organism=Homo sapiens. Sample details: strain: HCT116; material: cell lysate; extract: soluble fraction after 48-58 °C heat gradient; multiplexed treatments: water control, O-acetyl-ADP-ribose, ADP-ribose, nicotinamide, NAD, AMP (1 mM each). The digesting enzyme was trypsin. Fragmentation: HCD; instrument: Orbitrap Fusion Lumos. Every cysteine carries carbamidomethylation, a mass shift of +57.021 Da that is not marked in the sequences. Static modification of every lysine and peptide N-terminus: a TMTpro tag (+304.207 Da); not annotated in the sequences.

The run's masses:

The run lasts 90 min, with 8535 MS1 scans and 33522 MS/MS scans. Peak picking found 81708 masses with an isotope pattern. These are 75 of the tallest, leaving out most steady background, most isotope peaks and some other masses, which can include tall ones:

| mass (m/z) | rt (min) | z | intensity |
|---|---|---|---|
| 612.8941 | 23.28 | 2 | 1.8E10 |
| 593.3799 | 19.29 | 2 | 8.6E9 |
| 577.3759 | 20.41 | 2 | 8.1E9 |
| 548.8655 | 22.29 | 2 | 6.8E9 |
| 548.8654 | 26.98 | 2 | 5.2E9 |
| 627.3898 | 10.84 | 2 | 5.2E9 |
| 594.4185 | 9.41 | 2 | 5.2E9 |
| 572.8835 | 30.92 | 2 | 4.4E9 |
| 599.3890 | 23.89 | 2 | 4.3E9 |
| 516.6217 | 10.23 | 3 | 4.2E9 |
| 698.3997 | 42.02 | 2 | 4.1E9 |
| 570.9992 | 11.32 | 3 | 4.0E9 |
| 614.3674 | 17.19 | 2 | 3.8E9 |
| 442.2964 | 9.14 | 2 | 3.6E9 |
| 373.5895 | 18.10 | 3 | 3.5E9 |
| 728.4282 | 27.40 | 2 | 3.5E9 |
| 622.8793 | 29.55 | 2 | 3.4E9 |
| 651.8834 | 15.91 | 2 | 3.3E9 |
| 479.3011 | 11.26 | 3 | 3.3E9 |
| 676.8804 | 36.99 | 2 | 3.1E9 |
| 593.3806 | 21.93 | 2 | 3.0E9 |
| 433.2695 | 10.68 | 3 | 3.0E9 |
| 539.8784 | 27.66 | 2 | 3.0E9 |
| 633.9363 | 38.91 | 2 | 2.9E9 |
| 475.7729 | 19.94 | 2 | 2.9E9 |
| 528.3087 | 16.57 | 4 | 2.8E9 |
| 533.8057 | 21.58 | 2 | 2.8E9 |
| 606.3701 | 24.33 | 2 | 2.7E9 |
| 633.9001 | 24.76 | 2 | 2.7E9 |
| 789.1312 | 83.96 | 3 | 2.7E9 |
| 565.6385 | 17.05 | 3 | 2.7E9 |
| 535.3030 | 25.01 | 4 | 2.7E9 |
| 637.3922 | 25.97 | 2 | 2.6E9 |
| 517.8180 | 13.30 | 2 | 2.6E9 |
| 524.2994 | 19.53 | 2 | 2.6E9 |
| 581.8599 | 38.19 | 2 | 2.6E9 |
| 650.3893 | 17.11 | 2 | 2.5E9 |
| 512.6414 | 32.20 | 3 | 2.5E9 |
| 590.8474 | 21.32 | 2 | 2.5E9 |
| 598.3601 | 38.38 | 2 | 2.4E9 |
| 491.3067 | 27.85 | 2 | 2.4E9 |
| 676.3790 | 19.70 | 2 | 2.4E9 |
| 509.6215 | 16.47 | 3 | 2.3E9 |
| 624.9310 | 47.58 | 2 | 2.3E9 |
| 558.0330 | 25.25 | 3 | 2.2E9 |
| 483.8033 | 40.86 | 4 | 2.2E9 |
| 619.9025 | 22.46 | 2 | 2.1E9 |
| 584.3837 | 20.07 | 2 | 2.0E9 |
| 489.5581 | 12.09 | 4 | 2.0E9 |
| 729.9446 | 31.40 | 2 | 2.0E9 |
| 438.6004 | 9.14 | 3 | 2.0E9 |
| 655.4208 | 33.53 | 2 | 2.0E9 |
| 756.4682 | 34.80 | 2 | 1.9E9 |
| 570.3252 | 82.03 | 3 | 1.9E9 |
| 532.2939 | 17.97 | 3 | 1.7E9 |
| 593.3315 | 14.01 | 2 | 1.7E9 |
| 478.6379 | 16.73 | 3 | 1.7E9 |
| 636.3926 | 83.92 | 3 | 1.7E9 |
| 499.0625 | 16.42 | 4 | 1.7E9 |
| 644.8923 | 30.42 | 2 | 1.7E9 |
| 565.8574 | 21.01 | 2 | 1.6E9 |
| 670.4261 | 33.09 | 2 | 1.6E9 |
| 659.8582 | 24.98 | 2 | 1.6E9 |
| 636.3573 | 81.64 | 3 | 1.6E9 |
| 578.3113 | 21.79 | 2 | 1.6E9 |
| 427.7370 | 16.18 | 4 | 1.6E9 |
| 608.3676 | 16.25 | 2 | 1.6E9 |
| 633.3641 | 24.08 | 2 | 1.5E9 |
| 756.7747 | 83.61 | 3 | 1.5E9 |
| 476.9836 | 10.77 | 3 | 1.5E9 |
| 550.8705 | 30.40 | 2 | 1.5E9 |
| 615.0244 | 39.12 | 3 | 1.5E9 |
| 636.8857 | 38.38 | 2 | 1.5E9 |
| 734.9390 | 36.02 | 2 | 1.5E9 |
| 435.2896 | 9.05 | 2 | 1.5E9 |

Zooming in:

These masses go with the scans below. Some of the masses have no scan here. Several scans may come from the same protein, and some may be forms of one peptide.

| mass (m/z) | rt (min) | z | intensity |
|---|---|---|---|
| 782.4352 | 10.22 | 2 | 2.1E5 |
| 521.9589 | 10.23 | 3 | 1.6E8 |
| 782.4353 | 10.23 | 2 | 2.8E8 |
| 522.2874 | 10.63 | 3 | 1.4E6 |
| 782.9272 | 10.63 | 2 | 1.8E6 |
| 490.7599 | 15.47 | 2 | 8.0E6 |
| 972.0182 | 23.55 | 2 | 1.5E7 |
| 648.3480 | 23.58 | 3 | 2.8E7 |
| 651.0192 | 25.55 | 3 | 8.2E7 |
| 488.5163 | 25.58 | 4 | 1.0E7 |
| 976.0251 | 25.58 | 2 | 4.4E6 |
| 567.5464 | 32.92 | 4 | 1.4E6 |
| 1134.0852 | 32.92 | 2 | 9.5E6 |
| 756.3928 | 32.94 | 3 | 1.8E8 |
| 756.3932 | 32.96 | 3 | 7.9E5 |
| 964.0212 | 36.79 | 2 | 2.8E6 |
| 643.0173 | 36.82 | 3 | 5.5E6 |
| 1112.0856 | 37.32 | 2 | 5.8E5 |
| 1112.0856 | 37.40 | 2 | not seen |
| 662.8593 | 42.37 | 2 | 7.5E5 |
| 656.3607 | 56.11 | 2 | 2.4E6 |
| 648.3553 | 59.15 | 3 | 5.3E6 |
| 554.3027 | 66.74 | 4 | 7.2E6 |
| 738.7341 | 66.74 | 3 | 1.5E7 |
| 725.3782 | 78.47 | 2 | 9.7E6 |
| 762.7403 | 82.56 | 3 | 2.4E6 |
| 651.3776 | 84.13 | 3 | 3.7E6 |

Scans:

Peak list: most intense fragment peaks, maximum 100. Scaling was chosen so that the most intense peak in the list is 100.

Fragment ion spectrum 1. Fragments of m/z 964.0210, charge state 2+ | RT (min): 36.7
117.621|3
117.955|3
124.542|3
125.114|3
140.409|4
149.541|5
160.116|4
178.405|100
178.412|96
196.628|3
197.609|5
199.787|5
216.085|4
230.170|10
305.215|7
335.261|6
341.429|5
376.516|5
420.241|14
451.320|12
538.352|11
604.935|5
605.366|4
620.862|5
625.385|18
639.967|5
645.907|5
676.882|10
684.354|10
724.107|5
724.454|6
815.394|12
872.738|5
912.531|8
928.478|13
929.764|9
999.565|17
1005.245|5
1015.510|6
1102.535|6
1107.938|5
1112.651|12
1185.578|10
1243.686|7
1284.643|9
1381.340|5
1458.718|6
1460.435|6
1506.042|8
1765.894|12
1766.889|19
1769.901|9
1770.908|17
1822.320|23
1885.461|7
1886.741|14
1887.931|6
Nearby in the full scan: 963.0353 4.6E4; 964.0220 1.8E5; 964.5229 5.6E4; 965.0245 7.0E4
Peptide: DTYMLSSTVSSK (99%)
Source protein: Phosphopentomutase (PGM2, Q96G03)
Peak assignments:
| m/z | ion |
|---|---|
| 305.215 | intact tag |
| 420.241 | b1 |
| 451.320 | y1 |
| 538.352 | y2 |
| 625.385 | y3 |
| 684.354 | b3 |
| 724.454 | y4 |
| 815.394 | b4 |
| 912.531 | y6 |
| 928.478 | b5 |
| 999.565 | y7 |
| 1015.510 | b6 |
| 1102.535 | b7 |
| 1112.651 | y8 |
| 1185.578 | b8-H2O |
| 1243.686 | y9 |
| 1284.643 | b9-H2O |
| 1458.718 | b11-H2O |

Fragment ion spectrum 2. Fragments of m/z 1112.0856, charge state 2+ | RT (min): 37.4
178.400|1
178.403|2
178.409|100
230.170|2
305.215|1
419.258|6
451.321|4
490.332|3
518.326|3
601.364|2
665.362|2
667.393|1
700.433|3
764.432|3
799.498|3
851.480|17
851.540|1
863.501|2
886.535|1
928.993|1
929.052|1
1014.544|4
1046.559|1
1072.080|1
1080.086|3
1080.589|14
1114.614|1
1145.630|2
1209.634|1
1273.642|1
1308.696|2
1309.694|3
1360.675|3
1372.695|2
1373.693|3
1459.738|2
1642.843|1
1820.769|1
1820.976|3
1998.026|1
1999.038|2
Peptide: NVM(ox)VVSCVYPSSEK (99%)
Source protein: Serine/threonine-protein phosphatase 4 regulatory subunit 2 (PPP4R2, Q9NY27)
Peak assignments:
| m/z | ion |
|---|---|
| 305.215 | intact tag |
| 419.258 | b1 |
| 451.321 | y1 |
| 490.332 | a2 |
| 518.326 | b2 |
| 601.364 | b3-CH4SO |
| 665.362 | b3 |
| 667.393 | y3 |
| 700.433 | b4-CH4SO |
| 764.432 | b4 |
| 799.498 | b5-CH4SO |
| 851.480 | y5 |
| 863.501 | b5 |
| 886.535 | b6-CH4SO |
| 1014.544 | y6 |
| 1046.559 | b7-CH4SO |
| 1080.086 | precursor-CH4SO++ |
| 1145.630 | b8-CH4SO |
| 1209.634 | b8 |
| 1273.642 | y8 |
| 1308.696 | b9-CH4SO |
| 1309.694 | b9-CH4SO 13C |
| 1360.675 | y9 |
| 1372.695 | b9 |
| 1373.693 | b9 13C |
| 1459.738 | y10 |

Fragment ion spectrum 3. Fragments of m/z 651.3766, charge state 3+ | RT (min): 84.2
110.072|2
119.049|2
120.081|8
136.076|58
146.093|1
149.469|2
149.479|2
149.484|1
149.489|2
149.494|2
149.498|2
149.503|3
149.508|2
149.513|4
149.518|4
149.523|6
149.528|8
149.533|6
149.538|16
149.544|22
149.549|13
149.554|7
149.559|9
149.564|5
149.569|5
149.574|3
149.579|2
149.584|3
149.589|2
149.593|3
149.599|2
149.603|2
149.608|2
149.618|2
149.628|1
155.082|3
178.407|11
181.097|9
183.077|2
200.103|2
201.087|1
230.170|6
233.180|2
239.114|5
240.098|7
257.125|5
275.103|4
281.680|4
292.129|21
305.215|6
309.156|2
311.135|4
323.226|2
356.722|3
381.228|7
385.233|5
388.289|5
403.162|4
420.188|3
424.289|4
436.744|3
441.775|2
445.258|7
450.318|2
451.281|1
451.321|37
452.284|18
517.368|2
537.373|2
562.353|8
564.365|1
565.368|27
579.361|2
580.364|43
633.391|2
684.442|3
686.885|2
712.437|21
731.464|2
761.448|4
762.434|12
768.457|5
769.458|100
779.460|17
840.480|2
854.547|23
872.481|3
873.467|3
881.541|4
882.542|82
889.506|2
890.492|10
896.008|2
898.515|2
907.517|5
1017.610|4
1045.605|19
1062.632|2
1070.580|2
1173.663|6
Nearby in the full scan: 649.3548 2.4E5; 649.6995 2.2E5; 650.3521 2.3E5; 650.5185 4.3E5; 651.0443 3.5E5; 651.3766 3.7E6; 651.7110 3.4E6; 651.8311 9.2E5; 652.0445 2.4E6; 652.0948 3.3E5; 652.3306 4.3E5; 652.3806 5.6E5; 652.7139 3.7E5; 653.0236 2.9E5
Peptide: FLFGIYQQAEK (99%)
Source protein: Lysosomal acid phosphatase (ACP2, P11117)
Peak assignments:
| m/z | ion |
|---|---|
| 120.081 | Imm-F |
| 136.076 | Imm-Y |
| 183.077 | internal AE-H2O |
| 200.103 | internal QA |
| 201.087 | internal AE |
| 257.125 | internal QQ |
| 281.680 | y2-H2O++ |
| 292.129 | internal YQ |
| 305.215 | intact tag |
| 381.228 | y4-H2O++ |
| 420.188 | internal YQQ |
| 424.289 | a1 |
| 445.258 | y5-H2O++ |
| 451.321 | y1 |
| 452.284 | b1 |
| 537.373 | a2 |
| 562.353 | y2-H2O |
| 565.368 | b2 |
| 580.364 | y2 |
| 633.391 | y3-H2O |
| 684.442 | a3 |
| 712.437 | b3 |
| 761.448 | y4-H2O |
| 762.434 | y4-NH3 |
| 769.458 | b4 |
| 779.460 | y4 |
| 854.547 | a5 |
| 882.542 | b5 |
| 889.506 | y5-H2O |
| 890.492 | y5-NH3 |
| 907.517 | y5 |
| 1017.610 | a6 |
| 1045.605 | b6 |
| 1070.580 | y6 |
| 1173.663 | b7 |

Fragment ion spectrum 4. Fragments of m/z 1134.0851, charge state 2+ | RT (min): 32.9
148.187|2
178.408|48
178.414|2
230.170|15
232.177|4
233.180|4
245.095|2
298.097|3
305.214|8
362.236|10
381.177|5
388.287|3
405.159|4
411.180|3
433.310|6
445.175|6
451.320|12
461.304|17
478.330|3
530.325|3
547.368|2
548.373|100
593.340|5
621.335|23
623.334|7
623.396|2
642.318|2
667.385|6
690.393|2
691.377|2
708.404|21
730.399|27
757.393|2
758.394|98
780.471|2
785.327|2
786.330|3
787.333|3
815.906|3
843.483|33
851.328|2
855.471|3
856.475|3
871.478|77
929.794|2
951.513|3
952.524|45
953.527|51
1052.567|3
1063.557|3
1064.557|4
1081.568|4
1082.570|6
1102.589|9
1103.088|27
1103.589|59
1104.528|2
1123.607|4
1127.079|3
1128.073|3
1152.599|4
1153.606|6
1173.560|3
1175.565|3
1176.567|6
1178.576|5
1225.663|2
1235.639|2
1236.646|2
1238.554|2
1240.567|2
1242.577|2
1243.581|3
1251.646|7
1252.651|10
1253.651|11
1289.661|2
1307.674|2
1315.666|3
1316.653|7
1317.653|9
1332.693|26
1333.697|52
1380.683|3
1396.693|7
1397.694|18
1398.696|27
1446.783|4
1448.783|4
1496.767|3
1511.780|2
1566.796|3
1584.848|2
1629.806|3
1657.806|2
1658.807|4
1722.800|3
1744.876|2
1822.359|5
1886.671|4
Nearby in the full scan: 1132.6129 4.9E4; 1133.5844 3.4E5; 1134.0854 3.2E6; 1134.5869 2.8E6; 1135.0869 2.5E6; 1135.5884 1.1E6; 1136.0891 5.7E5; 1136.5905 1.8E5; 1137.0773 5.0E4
Peptide: GVCHIPM(ox)AEPFCPK (99%)
Source protein: S-methyl-5'-thioadenosine phosphorylase (MTAP, Q13126)
Peak assignments:
| m/z | ion |
|---|---|
| 245.095 | internal PM(ox) |
| 298.097 | internal CH |
| 305.214 | intact tag |
| 362.236 | b1 |
| 405.159 | internal PFC |
| 411.180 | internal CHI |
| 433.310 | a2 |
| 445.175 | internal PM(ox)AE |
| 451.320 | y1 |
| 461.304 | b2 |
| 548.373 | y2 |
| 593.340 | a3 |
| 621.335 | b3 |
| 690.393 | y3-H2O |
| 691.377 | y3-NH3 |
| 708.404 | y3 |
| 730.399 | a4 |
| 758.394 | b4 |
| 843.483 | a5 |
| 855.471 | y4 |
| 856.475 | y4 13C |
| 871.478 | b5 |
| 952.524 | y5 |
| 953.527 | y5 13C |
| 1063.557 | y6-H2O |
| 1081.568 | y6 |
| 1152.599 | y7 |
| 1235.639 | y8-CH4SO |
| 1236.646 | y8-CH4SO 13C |
| 1251.646 | b9-CH4SO |
| 1252.651 | b9-CH4SO 13C |
| 1253.651 | b9-CH4SO 13C2 |
| 1332.693 | y9-CH4SO |
| 1396.693 | y9 |
| 1629.806 | y11-NH3 |

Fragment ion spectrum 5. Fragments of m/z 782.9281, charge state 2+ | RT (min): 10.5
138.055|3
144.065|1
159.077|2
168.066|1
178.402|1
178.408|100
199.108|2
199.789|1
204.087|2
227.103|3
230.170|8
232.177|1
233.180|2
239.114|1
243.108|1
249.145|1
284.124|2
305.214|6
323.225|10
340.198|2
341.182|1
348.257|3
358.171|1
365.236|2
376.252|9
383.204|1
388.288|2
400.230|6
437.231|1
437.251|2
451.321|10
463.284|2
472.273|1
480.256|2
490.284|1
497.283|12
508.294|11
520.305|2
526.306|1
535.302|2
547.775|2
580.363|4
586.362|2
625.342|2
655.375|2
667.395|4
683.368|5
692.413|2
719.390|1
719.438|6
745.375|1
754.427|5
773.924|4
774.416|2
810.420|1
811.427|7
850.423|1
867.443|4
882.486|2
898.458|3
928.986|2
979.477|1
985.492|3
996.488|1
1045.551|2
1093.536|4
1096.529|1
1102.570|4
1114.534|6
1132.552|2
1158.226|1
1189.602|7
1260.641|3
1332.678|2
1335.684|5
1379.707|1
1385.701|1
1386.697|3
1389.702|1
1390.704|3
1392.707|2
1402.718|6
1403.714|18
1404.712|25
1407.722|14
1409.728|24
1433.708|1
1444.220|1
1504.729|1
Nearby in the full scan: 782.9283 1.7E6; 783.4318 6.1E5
Peptide: ASGYQSSQ(deam)K (99%)
Source protein: Hepatoma-derived growth factor (HDGF, P51858)
Peak assignments:
| m/z | ion |
|---|---|
| 305.214 | intact tag |
| 348.257 | a1 |
| 376.252 | b1 |
| 451.321 | y1 |
| 463.284 | b2 |
| 520.305 | b3 |
| 580.363 | y2 |
| 655.375 | a4 |
| 667.395 | y3 |
| 683.368 | b4 |
| 754.427 | y4 |
| 773.924 | precursor-H2O++ |
| 774.416 | precursor-NH3++ |
| 811.427 | b5 |
| 882.486 | y5 |
| 898.458 | b6 |
| 985.492 | b7 |
| 1045.551 | y6 |
| 1096.529 | b8-H2O |
| 1102.570 | y7 |
| 1114.534 | b8 |
| 1189.602 | y8 |

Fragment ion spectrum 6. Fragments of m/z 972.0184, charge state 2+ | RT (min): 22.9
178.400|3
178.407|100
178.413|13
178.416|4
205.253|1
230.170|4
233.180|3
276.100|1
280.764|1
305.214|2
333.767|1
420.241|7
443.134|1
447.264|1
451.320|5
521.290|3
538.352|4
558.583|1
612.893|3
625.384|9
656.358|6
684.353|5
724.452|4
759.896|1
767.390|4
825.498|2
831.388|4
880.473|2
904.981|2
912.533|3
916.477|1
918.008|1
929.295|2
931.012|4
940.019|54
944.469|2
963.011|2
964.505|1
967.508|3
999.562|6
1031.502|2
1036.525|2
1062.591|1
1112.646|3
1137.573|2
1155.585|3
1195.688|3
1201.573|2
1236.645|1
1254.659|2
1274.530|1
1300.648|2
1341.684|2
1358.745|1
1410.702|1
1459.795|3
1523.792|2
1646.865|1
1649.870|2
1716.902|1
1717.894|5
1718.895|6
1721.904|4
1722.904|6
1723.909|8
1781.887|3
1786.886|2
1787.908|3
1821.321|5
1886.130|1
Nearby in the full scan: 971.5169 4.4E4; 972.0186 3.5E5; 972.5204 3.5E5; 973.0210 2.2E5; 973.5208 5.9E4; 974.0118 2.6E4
Relative to scan 1, the neutral mass is about 15.99 Da heavier. Recurring here: scan 1's b3, y1, y2, y3, y4, y6, y7 and y8. Shifted by that mass: that scan's b4 to 831.388, b5 to 944.469, b6 to 1031.502.
Peptide: DTYM(ox)LSSTVSSK (99%)
Source protein: Phosphopentomutase (PGM2, Q96G03)
Peak assignments:
| m/z | ion |
|---|---|
| 305.214 | intact tag |
| 420.241 | b1 |
| 451.320 | y1 |
| 521.290 | b2 |
| 538.352 | y2 |
| 625.384 | y3 |
| 656.358 | a3 |
| 684.353 | b3 |
| 724.452 | y4 |
| 767.390 | b4-CH4SO |
| 825.498 | y5 |
| 831.388 | b4 |
| 880.473 | b5-CH4SO |
| 912.533 | y6 |
| 916.477 | a5 |
| 940.019 | precursor-CH4SO++ |
| 944.469 | b5 |
| 963.011 | precursor-H2O++ |
| 967.508 | b6-CH4SO |
| 999.562 | y7 |
| 1031.502 | b6 |
| 1112.646 | y8 |
| 1155.585 | b8-CH4SO |
| 1195.688 | y9-CH4SO |
| 1201.573 | b8-H2O |
| 1254.659 | b9-CH4SO |
| 1300.648 | b9-H2O |
| 1341.684 | b10-CH4SO |
| 1358.745 | y10-CH4SO |
| 1459.795 | y11-CH4SO |
| 1523.792 | y11 |

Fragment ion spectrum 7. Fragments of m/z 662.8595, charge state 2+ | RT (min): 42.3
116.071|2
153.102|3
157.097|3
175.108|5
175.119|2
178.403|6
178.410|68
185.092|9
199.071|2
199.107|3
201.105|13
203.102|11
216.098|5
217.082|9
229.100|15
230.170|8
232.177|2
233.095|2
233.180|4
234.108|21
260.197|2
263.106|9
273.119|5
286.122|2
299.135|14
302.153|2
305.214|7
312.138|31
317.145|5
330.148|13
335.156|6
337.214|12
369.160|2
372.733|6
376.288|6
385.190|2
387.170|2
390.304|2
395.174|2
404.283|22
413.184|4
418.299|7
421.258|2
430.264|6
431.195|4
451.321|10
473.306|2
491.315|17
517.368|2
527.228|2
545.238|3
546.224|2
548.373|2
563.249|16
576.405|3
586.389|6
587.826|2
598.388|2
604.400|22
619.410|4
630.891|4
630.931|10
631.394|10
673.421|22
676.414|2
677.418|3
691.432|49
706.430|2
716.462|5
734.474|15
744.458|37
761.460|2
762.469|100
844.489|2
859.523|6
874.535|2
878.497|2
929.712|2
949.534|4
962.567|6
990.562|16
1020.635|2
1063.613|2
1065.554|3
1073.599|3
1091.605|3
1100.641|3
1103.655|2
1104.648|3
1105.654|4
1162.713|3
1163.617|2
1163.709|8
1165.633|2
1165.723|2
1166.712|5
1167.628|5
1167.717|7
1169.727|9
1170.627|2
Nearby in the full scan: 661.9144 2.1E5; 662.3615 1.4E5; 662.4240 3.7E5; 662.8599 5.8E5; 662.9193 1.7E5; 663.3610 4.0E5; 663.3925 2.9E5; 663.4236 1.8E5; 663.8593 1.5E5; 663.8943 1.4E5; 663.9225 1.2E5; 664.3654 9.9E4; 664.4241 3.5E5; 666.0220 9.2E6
Peptide: VSLSAPMTTN (99%)
Source protein: Serine/threonine-protein phosphatase 4 regulatory subunit 2 (PPP4R2, Q9NY27)
Peak assignments:
| m/z | ion |
|---|---|
| 175.108 | internal TT-CO |
| 185.092 | internal TT-H2O |
| 201.105 | internal PM-CO |
| 203.102 | internal TT |
| 216.098 | y2-H2O |
| 217.082 | y2-NH3 |
| 229.100 | internal PM |
| 233.095 | internal MT |
| 234.108 | y2 |
| 305.214 | intact tag |
| 312.138 | internal PMT-H2O |
| 317.145 | y3-H2O |
| 330.148 | internal PMT |
| 335.156 | y3 |
| 376.288 | a1 |
| 387.170 | internal SAPM |
| 404.283 | b1 |
| 431.195 | internal PMTT |
| 473.306 | b2-H2O |
| 491.315 | b2 |
| 545.238 | y5-H2O |
| 546.224 | y5-NH3 |
| 563.249 | y5 |
| 576.405 | a3 |
| 586.389 | b3-H2O |
| 604.400 | b3 |
| 673.421 | b4-H2O |
| 691.432 | b4 |
| 734.474 | a5 |
| 744.458 | b5-H2O |
| 762.469 | b5 |
| 859.523 | b6 |
| 962.567 | a7 |
| 990.562 | b7 |
| 1063.613 | a8 |
| 1073.599 | b8-H2O |
| 1091.605 | b8 |

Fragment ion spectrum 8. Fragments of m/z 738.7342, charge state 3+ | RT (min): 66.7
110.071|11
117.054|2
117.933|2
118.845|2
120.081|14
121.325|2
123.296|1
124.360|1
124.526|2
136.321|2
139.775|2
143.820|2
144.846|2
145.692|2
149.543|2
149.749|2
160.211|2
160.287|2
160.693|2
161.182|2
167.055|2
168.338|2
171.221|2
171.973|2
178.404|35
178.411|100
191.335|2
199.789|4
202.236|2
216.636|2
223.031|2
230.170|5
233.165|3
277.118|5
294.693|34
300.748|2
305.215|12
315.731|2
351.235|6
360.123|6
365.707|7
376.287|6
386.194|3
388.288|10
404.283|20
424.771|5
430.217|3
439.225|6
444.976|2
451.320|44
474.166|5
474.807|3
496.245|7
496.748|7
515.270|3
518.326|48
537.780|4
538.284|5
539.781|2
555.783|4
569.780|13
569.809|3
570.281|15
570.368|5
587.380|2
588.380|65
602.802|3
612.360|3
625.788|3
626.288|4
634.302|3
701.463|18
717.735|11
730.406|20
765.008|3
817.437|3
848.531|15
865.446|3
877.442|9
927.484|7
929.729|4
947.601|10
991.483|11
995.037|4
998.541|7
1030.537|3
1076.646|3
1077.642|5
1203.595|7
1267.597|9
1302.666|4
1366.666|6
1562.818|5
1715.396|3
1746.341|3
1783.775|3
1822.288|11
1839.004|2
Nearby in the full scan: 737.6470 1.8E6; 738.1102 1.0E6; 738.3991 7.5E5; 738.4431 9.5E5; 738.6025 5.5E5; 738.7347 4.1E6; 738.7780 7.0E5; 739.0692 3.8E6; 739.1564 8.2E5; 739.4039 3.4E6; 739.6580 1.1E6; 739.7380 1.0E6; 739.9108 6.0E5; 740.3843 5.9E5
Peptide: VNPDM(ox)NFEVFIHK (99%)
Source protein: Ras-related GTP-binding protein C (RRAGC, Q9HB90)
Peak assignments:
| m/z | ion |
|---|---|
| 110.071 | Imm-H |
| 120.081 | Imm-F |
| 277.118 | internal FE |
| 294.693 | y2++ |
| 305.215 | intact tag |
| 351.235 | y3++ |
| 360.123 | internal PDM(ox) |
| 376.287 | a1 |
| 404.283 | b1 |
| 424.771 | y4++ |
| 451.320 | y1 |
| 474.166 | internal NPDM(ox) |
| 518.326 | b2 |
| 570.368 | y2-H2O |
| 587.380 | a3 |
| 588.380 | y2 |
| 612.360 | y7++ |
| 701.463 | y3 |
| 730.406 | b4 |
| 848.531 | y4 |
| 877.442 | b5 |
| 927.484 | b6-CH4SO |
| 947.601 | y5 |
| 991.483 | b6 |
| 1076.646 | y6 |
| 1203.595 | b8-CH4SO |
| 1267.597 | b8 |
| 1302.666 | b9-CH4SO |
| 1366.666 | b9 |
| 1562.818 | b11-CH4SO |

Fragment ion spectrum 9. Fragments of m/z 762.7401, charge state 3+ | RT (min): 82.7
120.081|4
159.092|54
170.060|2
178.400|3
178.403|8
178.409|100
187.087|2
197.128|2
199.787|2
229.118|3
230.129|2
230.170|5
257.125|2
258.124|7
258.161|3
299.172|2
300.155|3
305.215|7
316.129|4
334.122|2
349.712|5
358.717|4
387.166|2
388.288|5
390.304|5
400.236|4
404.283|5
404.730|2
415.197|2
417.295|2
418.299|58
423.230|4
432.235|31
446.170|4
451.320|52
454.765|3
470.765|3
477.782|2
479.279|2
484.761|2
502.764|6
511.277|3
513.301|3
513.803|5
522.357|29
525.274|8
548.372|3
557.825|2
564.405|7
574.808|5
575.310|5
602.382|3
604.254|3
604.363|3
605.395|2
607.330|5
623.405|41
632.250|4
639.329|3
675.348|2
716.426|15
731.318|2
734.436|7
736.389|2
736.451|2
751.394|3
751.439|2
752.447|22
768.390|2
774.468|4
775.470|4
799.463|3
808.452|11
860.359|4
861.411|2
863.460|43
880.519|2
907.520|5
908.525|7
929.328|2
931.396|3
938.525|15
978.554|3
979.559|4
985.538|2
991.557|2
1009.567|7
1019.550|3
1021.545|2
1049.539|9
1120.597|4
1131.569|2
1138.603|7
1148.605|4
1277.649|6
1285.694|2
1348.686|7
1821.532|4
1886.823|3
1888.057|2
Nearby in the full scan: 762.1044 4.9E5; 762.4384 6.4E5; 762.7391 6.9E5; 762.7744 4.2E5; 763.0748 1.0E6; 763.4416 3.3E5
Peptide: IPSNM(ox)WVEAWETAK (99%)
Source protein: Rab3 GTPase-activating protein catalytic subunit (RAB3GAP1, Q15042)
Peak assignments:
| m/z | ion |
|---|---|
| 159.092 | Imm-W |
| 229.118 | internal VE |
| 230.129 | internal AW-CO |
| 258.124 | internal AW |
| 300.155 | internal VEA |
| 305.215 | intact tag |
| 316.129 | internal WE |
| 334.122 | internal M(ox)W |
| 387.166 | internal EAW |
| 390.304 | a1 |
| 415.197 | internal WVE |
| 418.299 | b1 |
| 446.170 | internal PSNM(ox) |
| 451.320 | y1 |
| 522.357 | y2 |
| 602.382 | b3 |
| 605.395 | y3-H2O |
| 623.405 | y3 |
| 632.250 | internal PSNM(ox)W |
| 716.426 | b4 |
| 731.318 | internal PSNM(ox)WV |
| 734.436 | y4-H2O |
| 752.447 | y4 |
| 799.463 | b5-CH4SO |
| 863.460 | b5 |
| 938.525 | y5 |
| 985.538 | b6-CH4SO |
| 991.557 | y6-H2O |
| 1009.567 | y6 |
| 1021.545 | a6 |
| 1049.539 | b6 |
| 1120.597 | y7-H2O |
| 1138.603 | y7 |
| 1148.605 | b7 |
| 1277.649 | b8 |
| 1348.686 | b9 |

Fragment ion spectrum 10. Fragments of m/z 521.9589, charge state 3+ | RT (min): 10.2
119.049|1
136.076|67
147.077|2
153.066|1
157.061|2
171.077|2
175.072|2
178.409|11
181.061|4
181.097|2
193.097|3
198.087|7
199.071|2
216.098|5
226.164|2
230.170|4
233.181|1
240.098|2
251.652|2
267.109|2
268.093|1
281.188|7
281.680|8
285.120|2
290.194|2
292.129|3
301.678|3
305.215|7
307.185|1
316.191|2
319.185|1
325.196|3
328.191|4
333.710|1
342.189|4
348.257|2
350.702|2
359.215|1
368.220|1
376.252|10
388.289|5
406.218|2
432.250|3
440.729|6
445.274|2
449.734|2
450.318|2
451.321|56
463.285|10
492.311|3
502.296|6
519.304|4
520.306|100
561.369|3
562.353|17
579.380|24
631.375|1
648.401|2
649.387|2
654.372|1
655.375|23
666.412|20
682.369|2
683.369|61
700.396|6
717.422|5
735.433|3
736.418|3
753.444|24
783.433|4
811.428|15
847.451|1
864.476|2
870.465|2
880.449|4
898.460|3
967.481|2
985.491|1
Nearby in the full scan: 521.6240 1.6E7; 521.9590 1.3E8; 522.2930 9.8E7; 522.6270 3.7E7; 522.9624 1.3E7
Relative to scan 5, the neutral mass is about 0.99 Da lighter. Recurring here: scan 5's b1, b2, b3, b4, b5, b6, b7 and y1. Shifted by that mass: scan 5's y2 to 579.380, y3 to 666.412, y4 to 753.444.
Peptide: ASGYQSSQK (99%)
Source protein: Hepatoma-derived growth factor (HDGF, P51858)
Peak assignments:
| m/z | ion |
|---|---|
| 136.076 | Imm-Y |
| 147.077 | internal SS-CO |
| 157.061 | internal SS-H2O |
| 175.072 | internal SS |
| 198.087 | internal QS-H2O |
| 216.098 | internal QS |
| 226.164 | y1++ |
| 281.680 | y2-NH3++ |
| 290.194 | y2++ |
| 292.129 | internal YQ |
| 305.215 | intact tag |
| 325.196 | y3-NH3++ |
| 333.710 | y3++ |
| 348.257 | a1 |
| 368.220 | y4-H2O++ |
| 376.252 | b1 |
| 432.250 | y5-H2O++ |
| 445.274 | b2-H2O |
| 451.321 | y1 |
| 463.285 | b2 |
| 492.311 | a3 |
| 502.296 | b3-H2O |
| 520.306 | b3 |
| 561.369 | y2-H2O |
| 562.353 | y2-NH3 |
| 579.380 | y2 |
| 648.401 | y3-H2O |
| 649.387 | y3-NH3 |
| 655.375 | a4 |
| 666.412 | y3 |
| 683.369 | b4 |
| 735.433 | y4-H2O |
| 736.418 | y4-NH3 |
| 753.444 | y4 |
| 783.433 | a5 |
| 811.428 | b5 |
| 864.476 | y5-NH3 |
| 870.465 | a6 |
| 880.449 | b6-H2O |
| 898.460 | b6 |
| 967.481 | b7-H2O |
| 985.491 | b7 |

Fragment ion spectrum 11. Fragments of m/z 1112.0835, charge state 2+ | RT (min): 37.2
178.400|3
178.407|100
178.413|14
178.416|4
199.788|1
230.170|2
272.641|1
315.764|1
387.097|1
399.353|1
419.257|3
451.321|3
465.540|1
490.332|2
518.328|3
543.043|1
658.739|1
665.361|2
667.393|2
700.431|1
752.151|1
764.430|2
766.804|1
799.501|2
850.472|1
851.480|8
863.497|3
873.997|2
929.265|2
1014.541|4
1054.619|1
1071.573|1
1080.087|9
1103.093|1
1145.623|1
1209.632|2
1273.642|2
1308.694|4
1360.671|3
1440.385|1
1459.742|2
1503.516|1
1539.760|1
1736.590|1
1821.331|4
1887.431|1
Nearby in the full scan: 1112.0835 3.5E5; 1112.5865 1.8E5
The same precursor as scan 2 and at about the same time. The peaks in common include that scan's b8, y1, y3, y5, y6, y8, y9 and y10.
Peptide: NVM(ox)VVSCVYPSSEK (99%)
Source protein: Serine/threonine-protein phosphatase 4 regulatory subunit 2 (PPP4R2, Q9NY27)
Peak assignments:
| m/z | ion |
|---|---|
| 419.257 | b1 |
| 451.321 | y1 |
| 490.332 | a2 |
| 518.328 | b2 |
| 665.361 | b3 |
| 667.393 | y3 |
| 700.431 | b4-CH4SO |
| 764.430 | b4 |
| 799.501 | b5-CH4SO |
| 851.480 | y5 |
| 863.497 | b5 |
| 1014.541 | y6 |
| 1080.087 | precursor-CH4SO++ |
| 1145.623 | b8-CH4SO |
| 1209.632 | b8 |
| 1273.642 | y8 |
| 1308.694 | b9-CH4SO |
| 1360.671 | y9 |
| 1459.742 | y10 |
| 1539.760 | b11-NH3 |

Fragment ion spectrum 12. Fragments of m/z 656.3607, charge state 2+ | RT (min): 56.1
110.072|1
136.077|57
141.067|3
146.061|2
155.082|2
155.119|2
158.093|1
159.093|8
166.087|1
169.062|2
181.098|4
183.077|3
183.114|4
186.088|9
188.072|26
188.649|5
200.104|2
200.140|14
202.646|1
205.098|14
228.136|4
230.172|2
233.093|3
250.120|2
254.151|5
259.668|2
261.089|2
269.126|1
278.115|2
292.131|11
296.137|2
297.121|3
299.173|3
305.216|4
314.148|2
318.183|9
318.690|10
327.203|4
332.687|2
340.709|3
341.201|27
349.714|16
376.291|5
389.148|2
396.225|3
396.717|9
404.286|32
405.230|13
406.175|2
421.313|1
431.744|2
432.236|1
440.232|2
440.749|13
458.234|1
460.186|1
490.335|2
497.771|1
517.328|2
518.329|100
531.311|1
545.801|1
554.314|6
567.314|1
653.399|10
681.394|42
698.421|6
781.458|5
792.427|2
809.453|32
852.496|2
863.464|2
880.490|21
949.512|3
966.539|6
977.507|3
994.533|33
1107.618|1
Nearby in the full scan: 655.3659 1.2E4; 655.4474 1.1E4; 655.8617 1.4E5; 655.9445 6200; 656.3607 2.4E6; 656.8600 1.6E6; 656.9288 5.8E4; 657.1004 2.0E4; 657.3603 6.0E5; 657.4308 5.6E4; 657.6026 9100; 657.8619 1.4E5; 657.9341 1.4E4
Peptide: VNYQANIW (90%)
Source protein: S-methyl-5'-thioadenosine phosphorylase (MTAP, Q13126)
Peak assignments:
| m/z | ion |
|---|---|
| 136.077 | Imm-Y |
| 158.093 | internal AN-CO |
| 159.093 | Imm-W |
| 186.088 | internal AN |
| 200.104 | internal QA |
| 200.140 | internal NI-CO |
| 205.098 | y1 |
| 228.136 | internal NI |
| 250.120 | internal NY-CO |
| 278.115 | internal NY |
| 292.131 | internal YQ |
| 299.173 | internal ANI |
| 305.216 | intact tag |
| 314.148 | internal QAN |
| 318.183 | y2 |
| 376.291 | a1 |
| 404.286 | b1 |
| 406.175 | internal NYQ |
| 490.335 | a2 |
| 518.329 | b2 |
| 653.399 | a3 |
| 681.394 | b3 |
| 781.458 | a4 |
| 792.427 | b4-NH3 |
| 809.453 | b4 |
| 852.496 | a5 |
| 863.464 | b5-NH3 |
| 880.490 | b5 |
| 966.539 | a6 |
| 977.507 | b6-NH3 |
| 994.533 | b6 |
| 1107.618 | b7 |

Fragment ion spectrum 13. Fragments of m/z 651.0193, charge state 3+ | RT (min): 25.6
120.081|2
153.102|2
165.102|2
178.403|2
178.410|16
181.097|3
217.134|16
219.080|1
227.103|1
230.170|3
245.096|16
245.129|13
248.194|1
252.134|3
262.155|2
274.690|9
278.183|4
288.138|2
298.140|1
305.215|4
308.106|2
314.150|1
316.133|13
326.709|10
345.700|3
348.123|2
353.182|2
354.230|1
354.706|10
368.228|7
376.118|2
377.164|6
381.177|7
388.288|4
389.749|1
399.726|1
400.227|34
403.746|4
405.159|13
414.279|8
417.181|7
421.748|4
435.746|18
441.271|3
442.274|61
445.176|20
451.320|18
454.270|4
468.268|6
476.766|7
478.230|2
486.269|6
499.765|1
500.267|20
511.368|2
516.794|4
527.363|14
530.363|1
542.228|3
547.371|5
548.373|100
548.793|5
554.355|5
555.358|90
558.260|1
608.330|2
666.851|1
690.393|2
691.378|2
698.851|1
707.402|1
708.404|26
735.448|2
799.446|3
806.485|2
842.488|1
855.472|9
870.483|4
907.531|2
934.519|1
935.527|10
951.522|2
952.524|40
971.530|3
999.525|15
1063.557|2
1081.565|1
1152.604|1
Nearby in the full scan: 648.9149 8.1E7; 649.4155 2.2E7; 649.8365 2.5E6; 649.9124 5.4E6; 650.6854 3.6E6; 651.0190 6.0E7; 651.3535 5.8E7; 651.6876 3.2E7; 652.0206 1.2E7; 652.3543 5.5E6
Relative to scan 4, the neutral mass is about 316.12 Da lighter. Recurring here: that scan's y1, y2, y3, y4, y5, y6 and y7. Shifted by that mass: that scan's b4 to 442.274 (b1 here), b5 to 555.358 (b2 here).
Peptide: HIPM(ox)AEPFCPK (99%)
Source protein: S-methyl-5'-thioadenosine phosphorylase (MTAP, Q13126)
Peak assignments:
| m/z | ion |
|---|---|
| 120.081 | Imm-F |
| 217.134 | internal PF-CO |
| 219.080 | internal M(ox)A |
| 227.103 | internal EP |
| 245.096 | internal PM(ox) |
| 245.129 | internal PF |
| 274.690 | y2++ |
| 278.183 | b2++ |
| 298.140 | internal AEP |
| 305.215 | intact tag |
| 308.106 | internal FC |
| 316.133 | internal PM(ox)A |
| 326.709 | b3++ |
| 348.123 | internal M(ox)AE |
| 354.706 | y3++ |
| 400.227 | b4++ |
| 405.159 | internal PFC |
| 414.279 | a1 |
| 435.746 | b5++ |
| 442.274 | b1 |
| 445.176 | internal PM(ox)AE |
| 451.320 | y1 |
| 476.766 | y5++ |
| 500.267 | b6++ |
| 527.363 | a2 |
| 530.363 | y2-H2O |
| 542.228 | internal PM(ox)AEP |
| 548.373 | y2 |
| 548.793 | b7++ |
| 555.358 | b2 |
| 666.851 | y9-CH4SO++ |
| 690.393 | y3-H2O |
| 691.378 | y3-NH3 |
| 698.851 | y9++ |
| 708.404 | y3 |
| 735.448 | b4-CH4SO |
| 799.446 | b4 |
| 806.485 | b5-CH4SO |
| 842.488 | a5 |
| 855.472 | y4 |
| 870.483 | b5 |
| 935.527 | b6-CH4SO |
| 952.524 | y5 |
| 971.530 | a6 |
| 999.525 | b6 |
| 1063.557 | y6-H2O |
| 1081.565 | y6 |
| 1152.604 | y7 |

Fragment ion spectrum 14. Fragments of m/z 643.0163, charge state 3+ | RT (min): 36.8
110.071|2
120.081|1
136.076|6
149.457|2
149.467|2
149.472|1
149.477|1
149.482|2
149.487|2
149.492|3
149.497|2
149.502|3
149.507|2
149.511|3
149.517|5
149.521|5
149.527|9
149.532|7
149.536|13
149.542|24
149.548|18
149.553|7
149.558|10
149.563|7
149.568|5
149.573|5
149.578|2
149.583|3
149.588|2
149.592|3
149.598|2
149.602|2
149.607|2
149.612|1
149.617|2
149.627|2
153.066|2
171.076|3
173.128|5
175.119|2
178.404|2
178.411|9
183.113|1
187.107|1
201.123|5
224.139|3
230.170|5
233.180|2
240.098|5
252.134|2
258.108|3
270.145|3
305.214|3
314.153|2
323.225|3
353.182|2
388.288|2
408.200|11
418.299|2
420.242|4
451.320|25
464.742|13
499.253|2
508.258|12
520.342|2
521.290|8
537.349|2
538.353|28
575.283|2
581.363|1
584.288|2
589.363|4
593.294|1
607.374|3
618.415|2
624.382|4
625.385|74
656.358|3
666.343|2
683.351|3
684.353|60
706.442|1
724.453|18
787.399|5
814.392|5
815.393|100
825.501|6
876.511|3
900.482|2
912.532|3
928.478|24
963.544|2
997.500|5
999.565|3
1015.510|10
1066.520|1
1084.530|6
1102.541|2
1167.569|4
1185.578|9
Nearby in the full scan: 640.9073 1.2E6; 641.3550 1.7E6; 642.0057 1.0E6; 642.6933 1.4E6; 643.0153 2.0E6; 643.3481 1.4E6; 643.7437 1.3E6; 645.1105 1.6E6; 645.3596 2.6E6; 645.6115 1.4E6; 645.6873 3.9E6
The same neutral mass as scan 1, in a different charge state and at about the same time. The peaks in common include that scan's b6, b7, y1, y2, y3, y4, y6 and y7.
Peptide: DTYMLSSTVSSK (99%)
Source protein: Phosphopentomutase (PGM2, Q96G03)
Peak assignments:
| m/z | ion |
|---|---|
| 136.076 | Imm-Y |
| 173.128 | internal LS-CO |
| 183.113 | internal LS-H2O |
| 187.107 | internal VS |
| 201.123 | internal LS |
| 305.214 | intact tag |
| 420.242 | b1 |
| 451.320 | y1 |
| 520.342 | y2-H2O |
| 521.290 | b2 |
| 538.353 | y2 |
| 607.374 | y3-H2O |
| 625.385 | y3 |
| 656.358 | a3 |
| 666.343 | b3-H2O |
| 684.353 | b3 |
| 706.442 | y4-H2O |
| 724.453 | y4 |
| 787.399 | a4 |
| 815.393 | b4 |
| 825.501 | y5 |
| 900.482 | a5 |
| 912.532 | y6 |
| 928.478 | b5 |
| 997.500 | b6-H2O |
| 999.565 | y7 |
| 1015.510 | b6 |
| 1084.530 | b7-H2O |
| 1102.541 | b7 |
| 1185.578 | b8-H2O |

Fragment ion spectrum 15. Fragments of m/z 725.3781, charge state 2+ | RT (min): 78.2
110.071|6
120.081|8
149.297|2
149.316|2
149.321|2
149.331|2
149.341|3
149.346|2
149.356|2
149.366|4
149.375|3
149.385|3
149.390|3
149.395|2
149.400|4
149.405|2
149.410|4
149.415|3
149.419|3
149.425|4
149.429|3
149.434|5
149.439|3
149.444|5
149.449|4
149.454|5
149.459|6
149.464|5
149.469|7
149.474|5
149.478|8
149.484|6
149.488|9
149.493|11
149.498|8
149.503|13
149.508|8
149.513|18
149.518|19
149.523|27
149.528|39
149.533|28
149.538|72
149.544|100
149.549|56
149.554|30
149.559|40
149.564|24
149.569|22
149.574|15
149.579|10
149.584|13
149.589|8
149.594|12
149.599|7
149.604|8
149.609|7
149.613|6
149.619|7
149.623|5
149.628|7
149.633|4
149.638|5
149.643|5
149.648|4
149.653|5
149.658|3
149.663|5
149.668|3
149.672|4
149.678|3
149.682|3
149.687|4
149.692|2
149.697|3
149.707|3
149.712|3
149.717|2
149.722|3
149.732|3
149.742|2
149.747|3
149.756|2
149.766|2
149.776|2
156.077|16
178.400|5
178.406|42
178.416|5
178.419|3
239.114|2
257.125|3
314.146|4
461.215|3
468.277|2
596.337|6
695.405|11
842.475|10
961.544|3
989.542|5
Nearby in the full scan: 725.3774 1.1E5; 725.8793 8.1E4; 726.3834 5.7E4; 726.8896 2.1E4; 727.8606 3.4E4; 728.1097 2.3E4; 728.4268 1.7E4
Peptide: YQVFFFGTH (90%)
Source protein: Hepatoma-derived growth factor (HDGF, P51858) (or a close relative)
Peak assignments:
| m/z | ion |
|---|---|
| 110.071 | Imm-H |
| 120.081 | Imm-F |
| 156.077 | y1 |
| 239.114 | y2-H2O |
| 257.125 | y2 |
| 314.146 | y3 |
| 461.215 | y4 |
| 468.277 | b1 |
| 596.337 | b2 |
| 695.405 | b3 |
| 842.475 | b4 |
| 961.544 | a5 |
| 989.542 | b5 |

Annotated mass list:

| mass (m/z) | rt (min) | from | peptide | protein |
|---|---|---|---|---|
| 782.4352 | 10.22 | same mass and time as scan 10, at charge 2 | ASGYQSSQK | HDGF |
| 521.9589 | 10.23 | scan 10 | ASGYQSSQK | HDGF |
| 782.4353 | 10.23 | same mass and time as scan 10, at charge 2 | ASGYQSSQK | HDGF |
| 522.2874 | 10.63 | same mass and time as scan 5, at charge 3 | ASGYQSSQ(deam)K | HDGF |
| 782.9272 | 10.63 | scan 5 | ASGYQSSQ(deam)K | HDGF |
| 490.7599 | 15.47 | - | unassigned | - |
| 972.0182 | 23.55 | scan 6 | DTYM(ox)LSSTVSSK | PGM2 |
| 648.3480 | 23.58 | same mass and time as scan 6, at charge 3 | DTYM(ox)LSSTVSSK | PGM2 |
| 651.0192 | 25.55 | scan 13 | HIPM(ox)AEPFCPK | MTAP |
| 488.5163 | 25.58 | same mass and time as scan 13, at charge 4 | HIPM(ox)AEPFCPK | MTAP |
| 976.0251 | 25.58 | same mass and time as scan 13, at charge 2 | HIPM(ox)AEPFCPK | MTAP |
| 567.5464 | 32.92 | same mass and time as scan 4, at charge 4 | GVCHIPM(ox)AEPFCPK | MTAP |
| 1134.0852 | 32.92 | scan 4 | GVCHIPM(ox)AEPFCPK | MTAP |
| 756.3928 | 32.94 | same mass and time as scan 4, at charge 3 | GVCHIPM(ox)AEPFCPK | MTAP |
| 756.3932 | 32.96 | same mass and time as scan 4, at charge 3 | GVCHIPM(ox)AEPFCPK | MTAP |
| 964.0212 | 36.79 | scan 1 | DTYMLSSTVSSK | PGM2 |
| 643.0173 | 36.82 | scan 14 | DTYMLSSTVSSK | PGM2 |
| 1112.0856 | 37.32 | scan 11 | NVM(ox)VVSCVYPSSEK | PPP4R2 |
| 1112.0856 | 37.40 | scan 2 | NVM(ox)VVSCVYPSSEK | PPP4R2 |
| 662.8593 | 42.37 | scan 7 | VSLSAPMTTN | PPP4R2 |
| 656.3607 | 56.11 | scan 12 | VNYQANIW | MTAP |
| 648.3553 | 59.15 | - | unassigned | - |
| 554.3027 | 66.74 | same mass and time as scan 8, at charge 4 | VNPDM(ox)NFEVFIHK | RRAGC |
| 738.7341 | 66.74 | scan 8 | VNPDM(ox)NFEVFIHK | RRAGC |
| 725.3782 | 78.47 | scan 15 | YQVFFFGTH | HDGF (or a close relative) |
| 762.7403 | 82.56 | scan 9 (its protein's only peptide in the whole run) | IPSNM(ox)WVEAWETAK | RAB3GAP1 (rests on one peptide) |
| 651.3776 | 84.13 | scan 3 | FLFGIYQQAEK | ACP2 |

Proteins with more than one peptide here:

- Scans 2, 7 and 11: 2 peptides of Serine/threonine-protein phosphatase 4 regulatory subunit 2 (PPP4R2, Q9NY27). These scans cover residues 128-141 and 182-191 of its 417 residues.
- Scans 4, 12 and 13: 3 peptides of S-methyl-5'-thioadenosine phosphorylase (MTAP, Q13126). These scans cover residues 72-79 and 134-147 of its 283 residues.
- Scans 5, 10 and 15: 2 peptides of Hepatoma-derived growth factor (HDGF, P51858). These scans cover residues 45-53 and 97-105 of its 240 residues. 1 of the peptides could also come from a close relative.